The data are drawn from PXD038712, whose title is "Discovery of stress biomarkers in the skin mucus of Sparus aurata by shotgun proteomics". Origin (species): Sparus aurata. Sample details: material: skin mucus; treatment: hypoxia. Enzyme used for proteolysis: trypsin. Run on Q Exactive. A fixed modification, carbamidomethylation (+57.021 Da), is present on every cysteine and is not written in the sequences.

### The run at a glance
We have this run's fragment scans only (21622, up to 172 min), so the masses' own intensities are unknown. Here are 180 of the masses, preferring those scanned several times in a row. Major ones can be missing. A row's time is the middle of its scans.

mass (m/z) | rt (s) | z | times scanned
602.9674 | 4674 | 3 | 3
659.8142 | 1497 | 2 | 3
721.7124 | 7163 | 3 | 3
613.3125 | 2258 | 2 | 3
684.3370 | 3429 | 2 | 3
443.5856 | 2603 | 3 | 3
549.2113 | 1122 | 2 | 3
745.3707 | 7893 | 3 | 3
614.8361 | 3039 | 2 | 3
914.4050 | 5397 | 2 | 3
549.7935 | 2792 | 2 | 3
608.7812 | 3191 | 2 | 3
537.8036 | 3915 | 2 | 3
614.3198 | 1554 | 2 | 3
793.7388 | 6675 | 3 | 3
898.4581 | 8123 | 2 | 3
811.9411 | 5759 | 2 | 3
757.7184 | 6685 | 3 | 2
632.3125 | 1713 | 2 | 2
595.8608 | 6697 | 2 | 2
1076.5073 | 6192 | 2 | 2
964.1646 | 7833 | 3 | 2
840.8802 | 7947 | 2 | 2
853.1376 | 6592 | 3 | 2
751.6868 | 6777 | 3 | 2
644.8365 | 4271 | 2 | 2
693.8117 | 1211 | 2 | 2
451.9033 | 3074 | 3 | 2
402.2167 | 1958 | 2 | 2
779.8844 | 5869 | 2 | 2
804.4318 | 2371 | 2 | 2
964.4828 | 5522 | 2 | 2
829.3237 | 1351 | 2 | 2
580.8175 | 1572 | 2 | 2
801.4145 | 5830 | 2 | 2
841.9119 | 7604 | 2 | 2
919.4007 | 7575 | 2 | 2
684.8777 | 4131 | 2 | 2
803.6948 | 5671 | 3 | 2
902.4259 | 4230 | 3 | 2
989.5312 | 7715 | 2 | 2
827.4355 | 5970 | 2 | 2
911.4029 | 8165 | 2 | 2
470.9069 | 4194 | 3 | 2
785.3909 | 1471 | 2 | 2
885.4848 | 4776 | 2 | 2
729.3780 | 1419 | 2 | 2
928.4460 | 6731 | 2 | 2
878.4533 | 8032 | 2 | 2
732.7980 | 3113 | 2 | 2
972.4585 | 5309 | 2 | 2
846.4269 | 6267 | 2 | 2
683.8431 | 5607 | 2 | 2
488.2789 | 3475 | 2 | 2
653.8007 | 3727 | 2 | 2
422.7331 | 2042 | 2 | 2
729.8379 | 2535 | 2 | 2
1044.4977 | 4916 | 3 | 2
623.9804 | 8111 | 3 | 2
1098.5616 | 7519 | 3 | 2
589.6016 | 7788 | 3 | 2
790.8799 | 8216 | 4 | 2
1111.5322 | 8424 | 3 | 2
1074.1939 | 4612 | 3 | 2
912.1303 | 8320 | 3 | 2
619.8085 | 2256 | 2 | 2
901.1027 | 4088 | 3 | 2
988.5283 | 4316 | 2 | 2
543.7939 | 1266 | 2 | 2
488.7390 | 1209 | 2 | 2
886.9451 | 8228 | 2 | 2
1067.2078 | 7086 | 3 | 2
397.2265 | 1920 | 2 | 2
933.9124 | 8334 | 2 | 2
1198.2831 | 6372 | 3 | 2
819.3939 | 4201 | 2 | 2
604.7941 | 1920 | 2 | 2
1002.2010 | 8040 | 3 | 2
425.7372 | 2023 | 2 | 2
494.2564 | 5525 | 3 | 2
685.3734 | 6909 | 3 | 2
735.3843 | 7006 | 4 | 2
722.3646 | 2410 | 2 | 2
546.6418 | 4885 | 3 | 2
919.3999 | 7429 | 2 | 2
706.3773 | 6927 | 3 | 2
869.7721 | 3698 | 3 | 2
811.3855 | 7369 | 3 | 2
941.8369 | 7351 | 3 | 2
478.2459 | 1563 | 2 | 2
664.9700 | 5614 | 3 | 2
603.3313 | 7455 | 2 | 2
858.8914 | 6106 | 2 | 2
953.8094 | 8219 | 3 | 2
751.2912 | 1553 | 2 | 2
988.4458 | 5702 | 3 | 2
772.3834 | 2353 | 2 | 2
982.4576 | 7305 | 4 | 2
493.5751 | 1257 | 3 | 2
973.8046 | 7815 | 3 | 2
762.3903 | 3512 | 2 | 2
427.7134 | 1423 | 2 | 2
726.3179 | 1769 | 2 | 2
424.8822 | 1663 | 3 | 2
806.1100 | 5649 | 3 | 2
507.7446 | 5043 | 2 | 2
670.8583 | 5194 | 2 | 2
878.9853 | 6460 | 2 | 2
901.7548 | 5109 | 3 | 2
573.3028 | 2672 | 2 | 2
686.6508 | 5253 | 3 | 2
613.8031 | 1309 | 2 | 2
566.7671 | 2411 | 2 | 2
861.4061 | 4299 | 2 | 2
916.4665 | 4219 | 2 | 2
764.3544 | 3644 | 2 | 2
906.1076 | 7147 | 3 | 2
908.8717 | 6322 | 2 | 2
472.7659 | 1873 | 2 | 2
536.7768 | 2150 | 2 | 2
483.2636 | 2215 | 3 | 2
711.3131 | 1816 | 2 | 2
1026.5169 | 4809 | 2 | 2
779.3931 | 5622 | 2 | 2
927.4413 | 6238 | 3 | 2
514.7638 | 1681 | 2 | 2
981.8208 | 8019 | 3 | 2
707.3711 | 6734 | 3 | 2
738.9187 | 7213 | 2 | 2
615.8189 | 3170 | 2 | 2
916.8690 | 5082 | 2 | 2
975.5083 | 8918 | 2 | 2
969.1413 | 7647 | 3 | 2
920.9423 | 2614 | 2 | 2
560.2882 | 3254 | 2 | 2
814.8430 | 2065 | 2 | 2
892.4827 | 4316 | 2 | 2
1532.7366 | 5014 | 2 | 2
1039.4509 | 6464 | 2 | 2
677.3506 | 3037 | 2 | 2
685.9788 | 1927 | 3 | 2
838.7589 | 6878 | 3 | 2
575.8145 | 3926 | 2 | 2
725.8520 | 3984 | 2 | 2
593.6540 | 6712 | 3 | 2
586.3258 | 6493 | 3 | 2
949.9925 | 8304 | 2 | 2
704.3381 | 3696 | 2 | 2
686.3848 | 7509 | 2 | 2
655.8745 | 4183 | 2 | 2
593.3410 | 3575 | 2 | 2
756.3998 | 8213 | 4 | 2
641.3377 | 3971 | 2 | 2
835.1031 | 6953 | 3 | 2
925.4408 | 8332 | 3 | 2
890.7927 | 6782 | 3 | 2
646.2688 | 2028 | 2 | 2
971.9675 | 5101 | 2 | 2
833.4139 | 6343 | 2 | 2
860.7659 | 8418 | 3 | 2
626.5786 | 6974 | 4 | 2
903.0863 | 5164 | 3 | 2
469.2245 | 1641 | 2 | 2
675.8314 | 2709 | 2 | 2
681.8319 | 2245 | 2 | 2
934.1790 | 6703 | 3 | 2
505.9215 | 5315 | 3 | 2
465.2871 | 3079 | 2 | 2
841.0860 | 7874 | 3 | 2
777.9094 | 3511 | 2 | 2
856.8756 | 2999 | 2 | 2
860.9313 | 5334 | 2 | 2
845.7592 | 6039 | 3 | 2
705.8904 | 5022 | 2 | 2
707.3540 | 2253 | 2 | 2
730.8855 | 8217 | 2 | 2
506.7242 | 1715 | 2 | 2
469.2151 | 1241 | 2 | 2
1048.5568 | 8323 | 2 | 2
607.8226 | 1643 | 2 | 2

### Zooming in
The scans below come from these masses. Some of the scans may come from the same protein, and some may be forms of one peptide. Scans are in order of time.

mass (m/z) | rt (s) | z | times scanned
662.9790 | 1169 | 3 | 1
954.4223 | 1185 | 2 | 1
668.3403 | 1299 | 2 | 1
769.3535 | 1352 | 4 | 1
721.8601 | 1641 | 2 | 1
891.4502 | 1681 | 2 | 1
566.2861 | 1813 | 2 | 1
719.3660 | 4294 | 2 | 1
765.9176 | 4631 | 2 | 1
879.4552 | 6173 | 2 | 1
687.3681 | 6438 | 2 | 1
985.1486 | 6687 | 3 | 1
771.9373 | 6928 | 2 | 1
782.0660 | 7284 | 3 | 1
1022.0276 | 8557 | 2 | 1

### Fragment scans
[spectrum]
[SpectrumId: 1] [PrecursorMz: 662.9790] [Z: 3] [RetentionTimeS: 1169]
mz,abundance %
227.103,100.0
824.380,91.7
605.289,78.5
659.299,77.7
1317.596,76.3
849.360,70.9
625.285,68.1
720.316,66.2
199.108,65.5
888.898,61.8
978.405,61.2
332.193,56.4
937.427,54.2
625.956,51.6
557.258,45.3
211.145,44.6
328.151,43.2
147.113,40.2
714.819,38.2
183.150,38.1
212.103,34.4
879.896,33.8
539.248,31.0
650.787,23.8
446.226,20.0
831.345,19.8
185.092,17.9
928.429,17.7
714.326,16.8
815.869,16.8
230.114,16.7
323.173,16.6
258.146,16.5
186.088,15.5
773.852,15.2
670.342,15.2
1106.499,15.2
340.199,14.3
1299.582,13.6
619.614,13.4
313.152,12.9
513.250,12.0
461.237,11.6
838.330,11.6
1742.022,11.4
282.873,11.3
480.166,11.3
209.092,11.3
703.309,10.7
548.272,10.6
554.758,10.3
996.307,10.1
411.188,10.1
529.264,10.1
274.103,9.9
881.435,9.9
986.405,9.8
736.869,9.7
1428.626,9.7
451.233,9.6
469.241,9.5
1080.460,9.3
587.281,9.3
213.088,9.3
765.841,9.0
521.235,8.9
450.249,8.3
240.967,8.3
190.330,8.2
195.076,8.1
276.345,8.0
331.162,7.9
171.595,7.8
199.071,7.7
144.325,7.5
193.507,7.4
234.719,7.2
Top candidate: LPETTQPNKEEN[Deamidated]GSEGQK
Confidence: 99%
Lower-ranked matches: none in contention
From: Family with sequence similarity 83 member Hb (fam83hb, A0A671UF93)
Assigned peaks: {"y1": 147.113, "a2": 183.150, "internal GQ": 186.088, "internal PE-CO": 199.108, "internal PE-H2O": 209.092, "b2": 211.145, "internal PN": 212.103, "internal PE": 227.103, "internal TQ": 230.114, "y2-NH3": 258.146, "internal GSE": 274.103, "internal TTQ-H2O": 313.152, "internal PET": 328.151, "internal TTQ": 331.162, "y3": 332.193, "internal PNK": 340.199, "y4": 461.237, "internal PNKE": 469.241, "y5": 548.272, "internal PETTQ": 557.258, "y6-H2O": 587.281, "y6": 605.289, "y17(3+)": 625.285, "y12-NH3(2+)": 650.787, "y12(2+)": 659.299, "b6": 670.342, "y13-H2O(2+)": 714.326, "y13-NH3(2+)": 714.819, "y7": 720.316, "y14(2+)": 773.852, "y15-NH3(2+)": 815.869, "y15(2+)": 824.380, "y8-H2O": 831.345, "y8": 849.360, "y16-H2O(2+)": 879.896, "b8": 881.435, "y16(2+)": 888.898, "y17-H2O(2+)": 928.429, "y17(2+)": 937.427, "y9": 978.405, "y10": 1106.499, "y12-H2O": 1299.582, "y12": 1317.596, "y13-NH3": 1428.626}

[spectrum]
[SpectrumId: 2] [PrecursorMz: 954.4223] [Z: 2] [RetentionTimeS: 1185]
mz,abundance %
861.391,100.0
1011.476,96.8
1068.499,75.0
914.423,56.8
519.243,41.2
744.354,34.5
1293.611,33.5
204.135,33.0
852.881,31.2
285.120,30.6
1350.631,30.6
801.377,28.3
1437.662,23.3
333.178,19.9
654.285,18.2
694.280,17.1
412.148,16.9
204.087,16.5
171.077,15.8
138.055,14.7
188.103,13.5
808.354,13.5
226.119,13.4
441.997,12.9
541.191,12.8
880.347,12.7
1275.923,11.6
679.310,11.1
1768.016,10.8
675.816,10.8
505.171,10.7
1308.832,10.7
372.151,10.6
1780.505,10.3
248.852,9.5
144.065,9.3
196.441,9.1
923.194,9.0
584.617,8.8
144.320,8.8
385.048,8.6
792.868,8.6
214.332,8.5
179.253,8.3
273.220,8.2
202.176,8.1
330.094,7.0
Top candidate: GEP[Oxidation]GNSGPQGPP[Oxidation]GPQGEEGK
Confidence: 70%
Lower-ranked matches: none in contention
From: Collagen, type I, alpha 2 (COL1A2, A0A671TPX8), if the peptide is right
Assigned peaks: {"internal P[Oxidation]G": 171.077, "y2": 204.135, "internal PQ": 226.119, "internal P[Oxidation]GN": 285.120, "y3": 333.178, "internal P[Oxidation]GNS": 372.151, "y5": 519.243, "b6-NH3": 541.191, "y14(2+)": 675.816, "b8-H2O": 694.280, "y7": 744.354, "y8": 801.377, "y18-NH3(2+)": 852.881, "y18(2+)": 861.391, "b10-NH3": 880.347, "y9": 914.423, "y10": 1011.476, "y11": 1068.499, "y13": 1293.611, "y14": 1350.631, "y15": 1437.662}

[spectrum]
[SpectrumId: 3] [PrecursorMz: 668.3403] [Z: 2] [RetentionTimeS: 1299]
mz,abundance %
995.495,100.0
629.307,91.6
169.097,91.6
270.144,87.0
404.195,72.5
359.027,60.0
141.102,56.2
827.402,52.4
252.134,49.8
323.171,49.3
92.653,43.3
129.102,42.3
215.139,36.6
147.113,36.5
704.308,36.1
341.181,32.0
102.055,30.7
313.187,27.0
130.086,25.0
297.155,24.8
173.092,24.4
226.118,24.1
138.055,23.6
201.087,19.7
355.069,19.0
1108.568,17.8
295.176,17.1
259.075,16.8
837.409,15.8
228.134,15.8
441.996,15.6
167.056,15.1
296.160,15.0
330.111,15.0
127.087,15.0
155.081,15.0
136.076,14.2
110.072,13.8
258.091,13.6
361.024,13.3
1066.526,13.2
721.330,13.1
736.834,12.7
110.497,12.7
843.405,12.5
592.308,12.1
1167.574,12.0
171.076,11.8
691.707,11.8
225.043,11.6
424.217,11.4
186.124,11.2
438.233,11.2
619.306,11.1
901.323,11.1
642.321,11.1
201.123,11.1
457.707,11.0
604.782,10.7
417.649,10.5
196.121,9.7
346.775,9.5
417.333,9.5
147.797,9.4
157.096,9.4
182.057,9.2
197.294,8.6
Top candidate: PATAPAPTPQPCK
Confidence: 99%
Lower-ranked matches: none in contention
From: SH3 domain-containing protein 19-like (LOC115589915, A0A671TLS4)
Assigned peaks: {"y1-H2O": 129.102, "y1-NH3": 130.086, "a2": 141.102, "y1": 147.113, "internal AT-H2O": 155.081, "b2": 169.097, "internal AT": 173.092, "internal PQ": 226.118, "b3-H2O": 252.134, "internal PC": 258.091, "b3": 270.144, "internal PTP": 296.160, "a4": 313.187, "b4-H2O": 323.171, "b4": 341.181, "y3": 404.195, "internal PTPQ": 424.217, "b5": 438.233, "internal PAPTPQ": 592.308, "y5": 629.307, "y7": 827.402, "y9": 995.495, "y10": 1066.526, "y11": 1167.574}

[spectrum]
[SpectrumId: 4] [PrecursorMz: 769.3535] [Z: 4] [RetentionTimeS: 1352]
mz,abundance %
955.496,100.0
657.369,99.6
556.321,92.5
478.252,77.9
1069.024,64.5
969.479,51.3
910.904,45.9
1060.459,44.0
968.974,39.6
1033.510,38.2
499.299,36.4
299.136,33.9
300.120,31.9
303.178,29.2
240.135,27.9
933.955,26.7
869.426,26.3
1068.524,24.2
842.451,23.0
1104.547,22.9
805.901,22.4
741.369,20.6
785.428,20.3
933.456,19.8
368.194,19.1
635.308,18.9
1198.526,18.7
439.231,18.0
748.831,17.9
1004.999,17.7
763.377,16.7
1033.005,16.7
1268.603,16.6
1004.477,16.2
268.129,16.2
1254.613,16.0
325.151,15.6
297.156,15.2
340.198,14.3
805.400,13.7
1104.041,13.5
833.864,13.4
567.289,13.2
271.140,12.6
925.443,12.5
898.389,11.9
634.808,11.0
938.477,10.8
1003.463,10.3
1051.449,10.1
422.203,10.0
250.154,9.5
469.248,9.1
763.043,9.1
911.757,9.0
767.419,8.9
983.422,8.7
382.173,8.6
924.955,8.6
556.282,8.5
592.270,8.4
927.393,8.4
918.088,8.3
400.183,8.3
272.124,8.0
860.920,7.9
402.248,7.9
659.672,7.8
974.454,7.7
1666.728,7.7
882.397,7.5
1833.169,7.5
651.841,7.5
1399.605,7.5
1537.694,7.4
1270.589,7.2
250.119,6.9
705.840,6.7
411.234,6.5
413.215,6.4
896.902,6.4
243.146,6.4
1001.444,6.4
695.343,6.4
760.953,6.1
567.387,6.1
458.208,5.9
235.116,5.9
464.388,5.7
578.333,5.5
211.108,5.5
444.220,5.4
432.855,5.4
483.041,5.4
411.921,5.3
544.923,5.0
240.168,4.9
Top candidate: GP[Oxidation]PGPP[Oxidation]GPP[Oxidation]GSQGHTGHAGEP[Oxidation]GEP[Oxidation]GQTGPVGAR
Confidence: 20%
Lower-ranked matches: GPP[Oxidation]GPP[Oxidation]GP[Oxidation]PGSQGHTGHAGEP[Oxidation]GEP[Oxidation]GQTGPVGAR - 20%
Too few site-determining ions to place the modification firmly.
From: Collagen, type I, alpha 2 (COL1A2, A0A671TPX8), if the peptide is right
Assigned peaks (first sequence): {"internal P[Oxidation]P": 211.108, "a3": 240.135, "b3-H2O": 250.119, "y5(2+)": 250.154, "b3": 268.129, "a4": 297.156, "internal P[Oxidation]GQ": 299.136, "internal GEP[Oxidation]": 300.120, "y3": 303.178, "b4": 325.151, "internal P[Oxidation]GQT": 400.183, "y4": 402.248, "y9-NH3(2+)": 413.215, "b5": 422.203, "y10-H2O(2+)": 469.248, "y10(2+)": 478.252, "y5": 499.299, "y6": 556.321, "b7": 592.270, "y7": 657.369, "y8-H2O": 767.419, "y8": 785.428, "y9": 842.451, "b20(2+)": 910.904, "y10-NH3": 938.477, "y10": 955.496, "b23-H2O(2+)": 1051.449, "b23(2+)": 1060.459, "y13": 1254.613, "y27(2+)": 1270.589, "parent(2+)": 1537.694}

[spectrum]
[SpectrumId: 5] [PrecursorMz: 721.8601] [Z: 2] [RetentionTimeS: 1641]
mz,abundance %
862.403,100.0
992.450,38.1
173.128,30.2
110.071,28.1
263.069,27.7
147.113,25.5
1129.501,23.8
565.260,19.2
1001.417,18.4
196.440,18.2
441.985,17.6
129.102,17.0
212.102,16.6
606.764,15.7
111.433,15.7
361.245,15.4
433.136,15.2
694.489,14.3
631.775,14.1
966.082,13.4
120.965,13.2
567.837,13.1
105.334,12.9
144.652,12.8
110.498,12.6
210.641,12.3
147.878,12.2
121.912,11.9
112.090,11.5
Top candidate: no reliable match

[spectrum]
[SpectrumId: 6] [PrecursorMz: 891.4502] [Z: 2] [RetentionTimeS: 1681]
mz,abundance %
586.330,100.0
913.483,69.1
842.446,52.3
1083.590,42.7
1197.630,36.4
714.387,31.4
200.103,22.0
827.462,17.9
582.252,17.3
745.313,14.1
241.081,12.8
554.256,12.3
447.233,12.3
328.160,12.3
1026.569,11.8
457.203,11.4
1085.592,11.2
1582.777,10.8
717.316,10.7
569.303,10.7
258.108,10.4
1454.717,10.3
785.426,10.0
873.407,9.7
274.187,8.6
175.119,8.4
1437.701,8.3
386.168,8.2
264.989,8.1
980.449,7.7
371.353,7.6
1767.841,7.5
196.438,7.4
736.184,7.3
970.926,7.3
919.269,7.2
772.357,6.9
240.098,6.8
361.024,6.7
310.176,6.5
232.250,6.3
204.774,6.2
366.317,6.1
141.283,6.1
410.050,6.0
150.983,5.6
Top candidate: AQQEQNGLAGAQPSQVR
Confidence: 99%
Lower-ranked matches: none in contention
From: Ribosome binding protein 1a (RRBP1, A0A671YV38)
Assigned peaks: {"y1": 175.119, "b2": 200.103, "internal QE-H2O": 240.098, "internal QE": 258.108, "y2": 274.187, "b3": 328.160, "internal QQE": 386.168, "b4": 457.203, "y5-NH3": 569.303, "y5": 586.330, "y6": 714.387, "y7": 785.426, "y8": 842.446, "y9": 913.483, "b10-NH3": 980.449, "y10": 1026.569, "y11": 1083.590, "y12": 1197.630, "y14-NH3": 1437.701, "y15": 1582.777}

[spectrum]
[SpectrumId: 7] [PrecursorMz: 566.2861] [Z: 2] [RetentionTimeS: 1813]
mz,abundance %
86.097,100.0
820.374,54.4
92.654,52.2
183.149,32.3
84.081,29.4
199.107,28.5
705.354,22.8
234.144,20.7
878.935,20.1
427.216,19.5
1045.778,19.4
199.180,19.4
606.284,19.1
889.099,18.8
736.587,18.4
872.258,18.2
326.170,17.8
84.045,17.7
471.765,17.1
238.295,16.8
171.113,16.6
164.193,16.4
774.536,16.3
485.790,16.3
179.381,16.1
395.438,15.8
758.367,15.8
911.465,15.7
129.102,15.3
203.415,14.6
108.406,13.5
Top candidate: TPLDVDSTQR
Confidence: 90%
Lower-ranked matches: none in contention
From: Rho GTPase activating protein 12a (LOC115573374, A0A671X3X5)
Assigned peaks: {"Q-NH3 immonium": 84.045, "L/I immonium": 86.097, "a2": 171.113, "b2": 199.107, "internal PLD": 326.170, "b4": 427.216, "y5": 606.284, "y6": 705.354, "y7": 820.374}

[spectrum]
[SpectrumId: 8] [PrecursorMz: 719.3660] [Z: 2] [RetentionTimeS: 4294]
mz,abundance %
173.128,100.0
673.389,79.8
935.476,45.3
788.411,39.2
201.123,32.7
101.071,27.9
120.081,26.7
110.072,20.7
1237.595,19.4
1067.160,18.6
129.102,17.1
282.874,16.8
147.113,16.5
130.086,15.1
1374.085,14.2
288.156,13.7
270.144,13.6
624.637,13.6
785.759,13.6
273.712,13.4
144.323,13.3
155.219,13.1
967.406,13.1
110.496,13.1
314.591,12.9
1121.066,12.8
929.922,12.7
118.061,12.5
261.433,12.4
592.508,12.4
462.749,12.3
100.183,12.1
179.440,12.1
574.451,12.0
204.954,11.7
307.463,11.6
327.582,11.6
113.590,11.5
Top candidate: SLSSQFDPNTLTK
Confidence: 99%
Lower-ranked matches: none in contention
From: Phosphoinositide phospholipase C (PLCD1, A0A671XDE8)
Assigned peaks: {"Q immonium": 101.071, "F immonium": 120.081, "y1-H2O": 129.102, "y1-NH3": 130.086, "y1": 147.113, "a2": 173.128, "b2": 201.123, "b3-H2O": 270.144, "b3": 288.156, "y6": 673.389, "y7": 788.411, "y8": 935.476, "y11": 1237.595}

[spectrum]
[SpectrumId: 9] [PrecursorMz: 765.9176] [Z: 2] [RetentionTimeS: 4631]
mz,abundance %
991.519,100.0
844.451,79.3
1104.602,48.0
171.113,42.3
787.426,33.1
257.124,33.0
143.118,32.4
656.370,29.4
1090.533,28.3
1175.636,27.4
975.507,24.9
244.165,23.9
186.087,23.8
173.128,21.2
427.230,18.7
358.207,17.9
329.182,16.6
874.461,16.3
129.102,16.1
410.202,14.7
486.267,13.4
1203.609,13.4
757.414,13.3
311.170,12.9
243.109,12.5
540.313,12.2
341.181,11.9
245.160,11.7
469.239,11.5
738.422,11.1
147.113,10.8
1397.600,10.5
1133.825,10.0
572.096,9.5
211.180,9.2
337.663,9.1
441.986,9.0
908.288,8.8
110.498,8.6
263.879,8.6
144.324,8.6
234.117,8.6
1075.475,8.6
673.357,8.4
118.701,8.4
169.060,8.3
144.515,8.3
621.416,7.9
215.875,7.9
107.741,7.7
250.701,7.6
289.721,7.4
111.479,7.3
Top candidate: AVGQALFSTGLQNPK
Confidence: 99%
Lower-ranked matches: none in contention
From: Heme binding protein 2 (HEBP2, A0A671XDL5)
Assigned peaks: {"y1-H2O": 129.102, "a2": 143.118, "y1": 147.113, "b2": 171.113, "internal GQ": 186.087, "internal QN": 243.109, "y2": 244.165, "internal GQA": 257.124, "y3-NH3": 341.181, "y3": 358.207, "b5-NH3": 410.202, "b5": 427.230, "y4-NH3": 469.239, "y4": 486.267, "b6": 540.313, "y6": 656.370, "y7": 757.414, "y8": 844.451, "y9": 991.519, "y10": 1104.602, "y11": 1175.636}
Another precursor seems to contribute: SIQLDTSPSTDVLR (2+, m/z 766.40): b3 329.182, y7 787.426, y8 874.461, y9 975.507, y10 1090.533

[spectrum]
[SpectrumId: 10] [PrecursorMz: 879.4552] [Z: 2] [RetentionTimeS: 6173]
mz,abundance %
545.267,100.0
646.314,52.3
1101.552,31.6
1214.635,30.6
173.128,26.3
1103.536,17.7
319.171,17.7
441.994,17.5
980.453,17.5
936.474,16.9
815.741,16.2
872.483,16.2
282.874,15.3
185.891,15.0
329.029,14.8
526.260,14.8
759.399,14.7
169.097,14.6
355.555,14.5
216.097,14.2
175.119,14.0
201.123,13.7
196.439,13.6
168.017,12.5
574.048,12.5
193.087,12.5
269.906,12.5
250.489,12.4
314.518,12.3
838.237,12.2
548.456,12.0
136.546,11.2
Top candidate: SLNTQIDNLLTPEGSR
Confidence: 99%
Lower-ranked matches: none in contention
From: Collagen, type I, alpha 2 (COL1A2, A0A671TPX8)
Assigned peaks: {"a2": 173.128, "y1": 175.119, "b2": 201.123, "internal NT": 216.097, "y3": 319.171, "b5-H2O": 526.260, "y5": 545.267, "y6": 646.314, "y7": 759.399, "y8": 872.483, "y10": 1101.552, "y11": 1214.635}

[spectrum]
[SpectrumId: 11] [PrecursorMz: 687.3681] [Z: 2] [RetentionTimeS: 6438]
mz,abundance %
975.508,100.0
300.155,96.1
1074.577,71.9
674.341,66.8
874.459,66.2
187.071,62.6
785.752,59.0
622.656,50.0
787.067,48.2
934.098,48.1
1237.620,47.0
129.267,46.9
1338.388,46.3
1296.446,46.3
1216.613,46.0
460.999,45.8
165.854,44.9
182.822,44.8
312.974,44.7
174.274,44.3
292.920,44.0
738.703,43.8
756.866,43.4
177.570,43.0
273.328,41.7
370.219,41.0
Top candidate: DALVTSIQEELR
Confidence: 90%
Lower-ranked matches: none in contention
From: Ribosome binding protein 1a (RRBP1, A0A671YV38)
Assigned peaks: {"b2": 187.071, "b3": 300.155, "y5": 674.341, "y7": 874.459, "y8": 975.508, "y9": 1074.577}

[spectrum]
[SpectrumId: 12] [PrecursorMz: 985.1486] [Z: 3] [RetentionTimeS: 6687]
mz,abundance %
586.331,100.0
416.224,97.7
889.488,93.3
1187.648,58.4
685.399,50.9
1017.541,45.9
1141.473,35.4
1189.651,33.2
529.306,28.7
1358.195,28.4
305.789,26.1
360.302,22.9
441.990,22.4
Top candidate: GSSGESGPP[Oxidation]GPSGAP[Oxidation]GTSGPLGLQGFVGLP[Oxidation]GAR
Confidence: 30%
Lower-ranked matches: none in contention
From: Collagen, type I, alpha 2 (COL1A2, A0A671TPX8), if the peptide is right
Assigned peaks: {"y4": 416.224, "y5": 529.306, "y6": 586.331, "y7": 685.399, "y9": 889.488, "y10": 1017.541, "b14": 1141.473, "y12": 1187.648}

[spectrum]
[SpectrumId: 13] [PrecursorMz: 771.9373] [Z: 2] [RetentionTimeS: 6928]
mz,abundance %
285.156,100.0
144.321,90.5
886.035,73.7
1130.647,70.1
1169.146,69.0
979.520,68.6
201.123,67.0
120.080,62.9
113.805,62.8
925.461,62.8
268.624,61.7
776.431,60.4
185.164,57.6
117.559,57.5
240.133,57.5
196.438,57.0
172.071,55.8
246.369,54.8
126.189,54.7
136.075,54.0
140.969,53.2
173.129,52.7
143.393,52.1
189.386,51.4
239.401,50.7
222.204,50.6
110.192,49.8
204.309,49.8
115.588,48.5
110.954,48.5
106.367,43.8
Top candidate: unknown

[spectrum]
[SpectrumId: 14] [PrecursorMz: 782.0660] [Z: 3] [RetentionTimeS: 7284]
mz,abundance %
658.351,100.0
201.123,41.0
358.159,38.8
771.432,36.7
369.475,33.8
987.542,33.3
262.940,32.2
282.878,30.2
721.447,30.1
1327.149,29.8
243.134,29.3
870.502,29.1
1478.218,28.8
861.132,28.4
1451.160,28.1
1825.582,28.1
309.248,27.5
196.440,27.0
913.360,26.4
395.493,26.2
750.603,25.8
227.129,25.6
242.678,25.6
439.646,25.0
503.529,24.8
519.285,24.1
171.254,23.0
Top candidate: ELNTLNVSCNSLEVLPEGLSR
Confidence: 60%
Lower-ranked matches: none in contention
From: Leucine rich repeat containing 47 (LRRC47, A0A671U3E4), if the peptide is right
Assigned peaks: {"b2": 243.134, "y6": 658.351, "y7": 771.432, "y8": 870.502}

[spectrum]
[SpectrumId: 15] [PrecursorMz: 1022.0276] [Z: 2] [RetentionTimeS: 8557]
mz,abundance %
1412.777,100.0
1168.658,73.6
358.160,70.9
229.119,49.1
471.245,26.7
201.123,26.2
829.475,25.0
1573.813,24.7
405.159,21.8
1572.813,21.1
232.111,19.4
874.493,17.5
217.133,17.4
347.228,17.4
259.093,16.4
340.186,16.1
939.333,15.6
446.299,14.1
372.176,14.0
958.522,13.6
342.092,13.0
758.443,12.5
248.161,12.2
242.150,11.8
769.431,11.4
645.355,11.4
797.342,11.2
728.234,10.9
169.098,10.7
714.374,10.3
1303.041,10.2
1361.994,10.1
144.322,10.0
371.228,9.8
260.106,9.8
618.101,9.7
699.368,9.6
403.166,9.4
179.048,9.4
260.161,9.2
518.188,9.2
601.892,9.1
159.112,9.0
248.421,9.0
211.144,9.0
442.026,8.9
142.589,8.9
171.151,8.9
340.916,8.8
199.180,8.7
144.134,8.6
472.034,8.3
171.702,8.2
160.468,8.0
Top candidate: VEELCPFPLEALQQELK
Confidence: 99%
Lower-ranked matches: none in contention
From: 2-oxoadipate dehydrogenase complex component E1 (DHTKD1, A0A671UUT2)
Assigned peaks: {"a2": 201.123, "internal PL": 211.144, "b2": 229.119, "internal LQ": 242.150, "internal EE": 259.093, "internal PLE": 340.186, "b3": 358.160, "y3-H2O": 371.228, "internal EEL": 372.176, "internal ELC": 403.166, "internal CPF": 405.159, "b4": 471.245, "y5": 645.355, "y6": 758.443, "y7": 829.475, "y8": 958.522, "y10": 1168.658, "y12": 1412.777, "y13": 1572.813, "y13 iso1": 1573.813}

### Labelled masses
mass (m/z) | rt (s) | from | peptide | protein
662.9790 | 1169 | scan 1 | LPETTQPNKEEN[Deamidated]GSEGQK | fam83hb
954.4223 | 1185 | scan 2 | GEP[Oxidation]GNSGPQGPP[Oxidation]GPQGEEGK (uncertain) | COL1A2, if the peptide is right
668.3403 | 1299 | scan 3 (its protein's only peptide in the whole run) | PATAPAPTPQPCK | SH3 domain-containing protein 19-like (A0A671TLS4) (rests on one peptide)
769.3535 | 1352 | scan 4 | GP[Oxidation]PGPP[Oxidation]GPP[Oxidation]GSQGHTGHAGEP[Oxidation]GEP[Oxidation]GQTGPVGAR (only a guess) | COL1A2, if the peptide is right
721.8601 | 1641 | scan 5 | unlabelled | -
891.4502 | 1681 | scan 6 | AQQEQNGLAGAQPSQVR | RRBP1
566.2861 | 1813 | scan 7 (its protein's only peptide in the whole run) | TPLDVDSTQR | Rho GTPase activating protein 12a (A0A671X3X5) (rests on one peptide)
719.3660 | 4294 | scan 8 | SLSSQFDPNTLTK | PLCD1
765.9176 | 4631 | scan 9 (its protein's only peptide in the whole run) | AVGQALFSTGLQNPK | HEBP2 (rests on one peptide)
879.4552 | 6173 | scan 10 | SLNTQIDNLLTPEGSR | COL1A2
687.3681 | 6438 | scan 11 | DALVTSIQEELR | RRBP1
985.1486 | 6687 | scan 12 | GSSGESGPP[Oxidation]GPSGAP[Oxidation]GTSGPLGLQGFVGLP[Oxidation]GAR (only a guess) | COL1A2, if the peptide is right
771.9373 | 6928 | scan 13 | unlabelled | -
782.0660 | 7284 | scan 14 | ELNTLNVSCNSLEVLPEGLSR (uncertain) | LRRC47, if the peptide is right
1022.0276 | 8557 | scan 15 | VEELCPFPLEALQQELK | DHTKD1

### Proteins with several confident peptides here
- Scans 6 and 11: 2 peptides of Ribosome binding protein 1a (RRBP1, A0A671YV38). These scans cover residues 731-742 and 957-973 of its 1092 residues.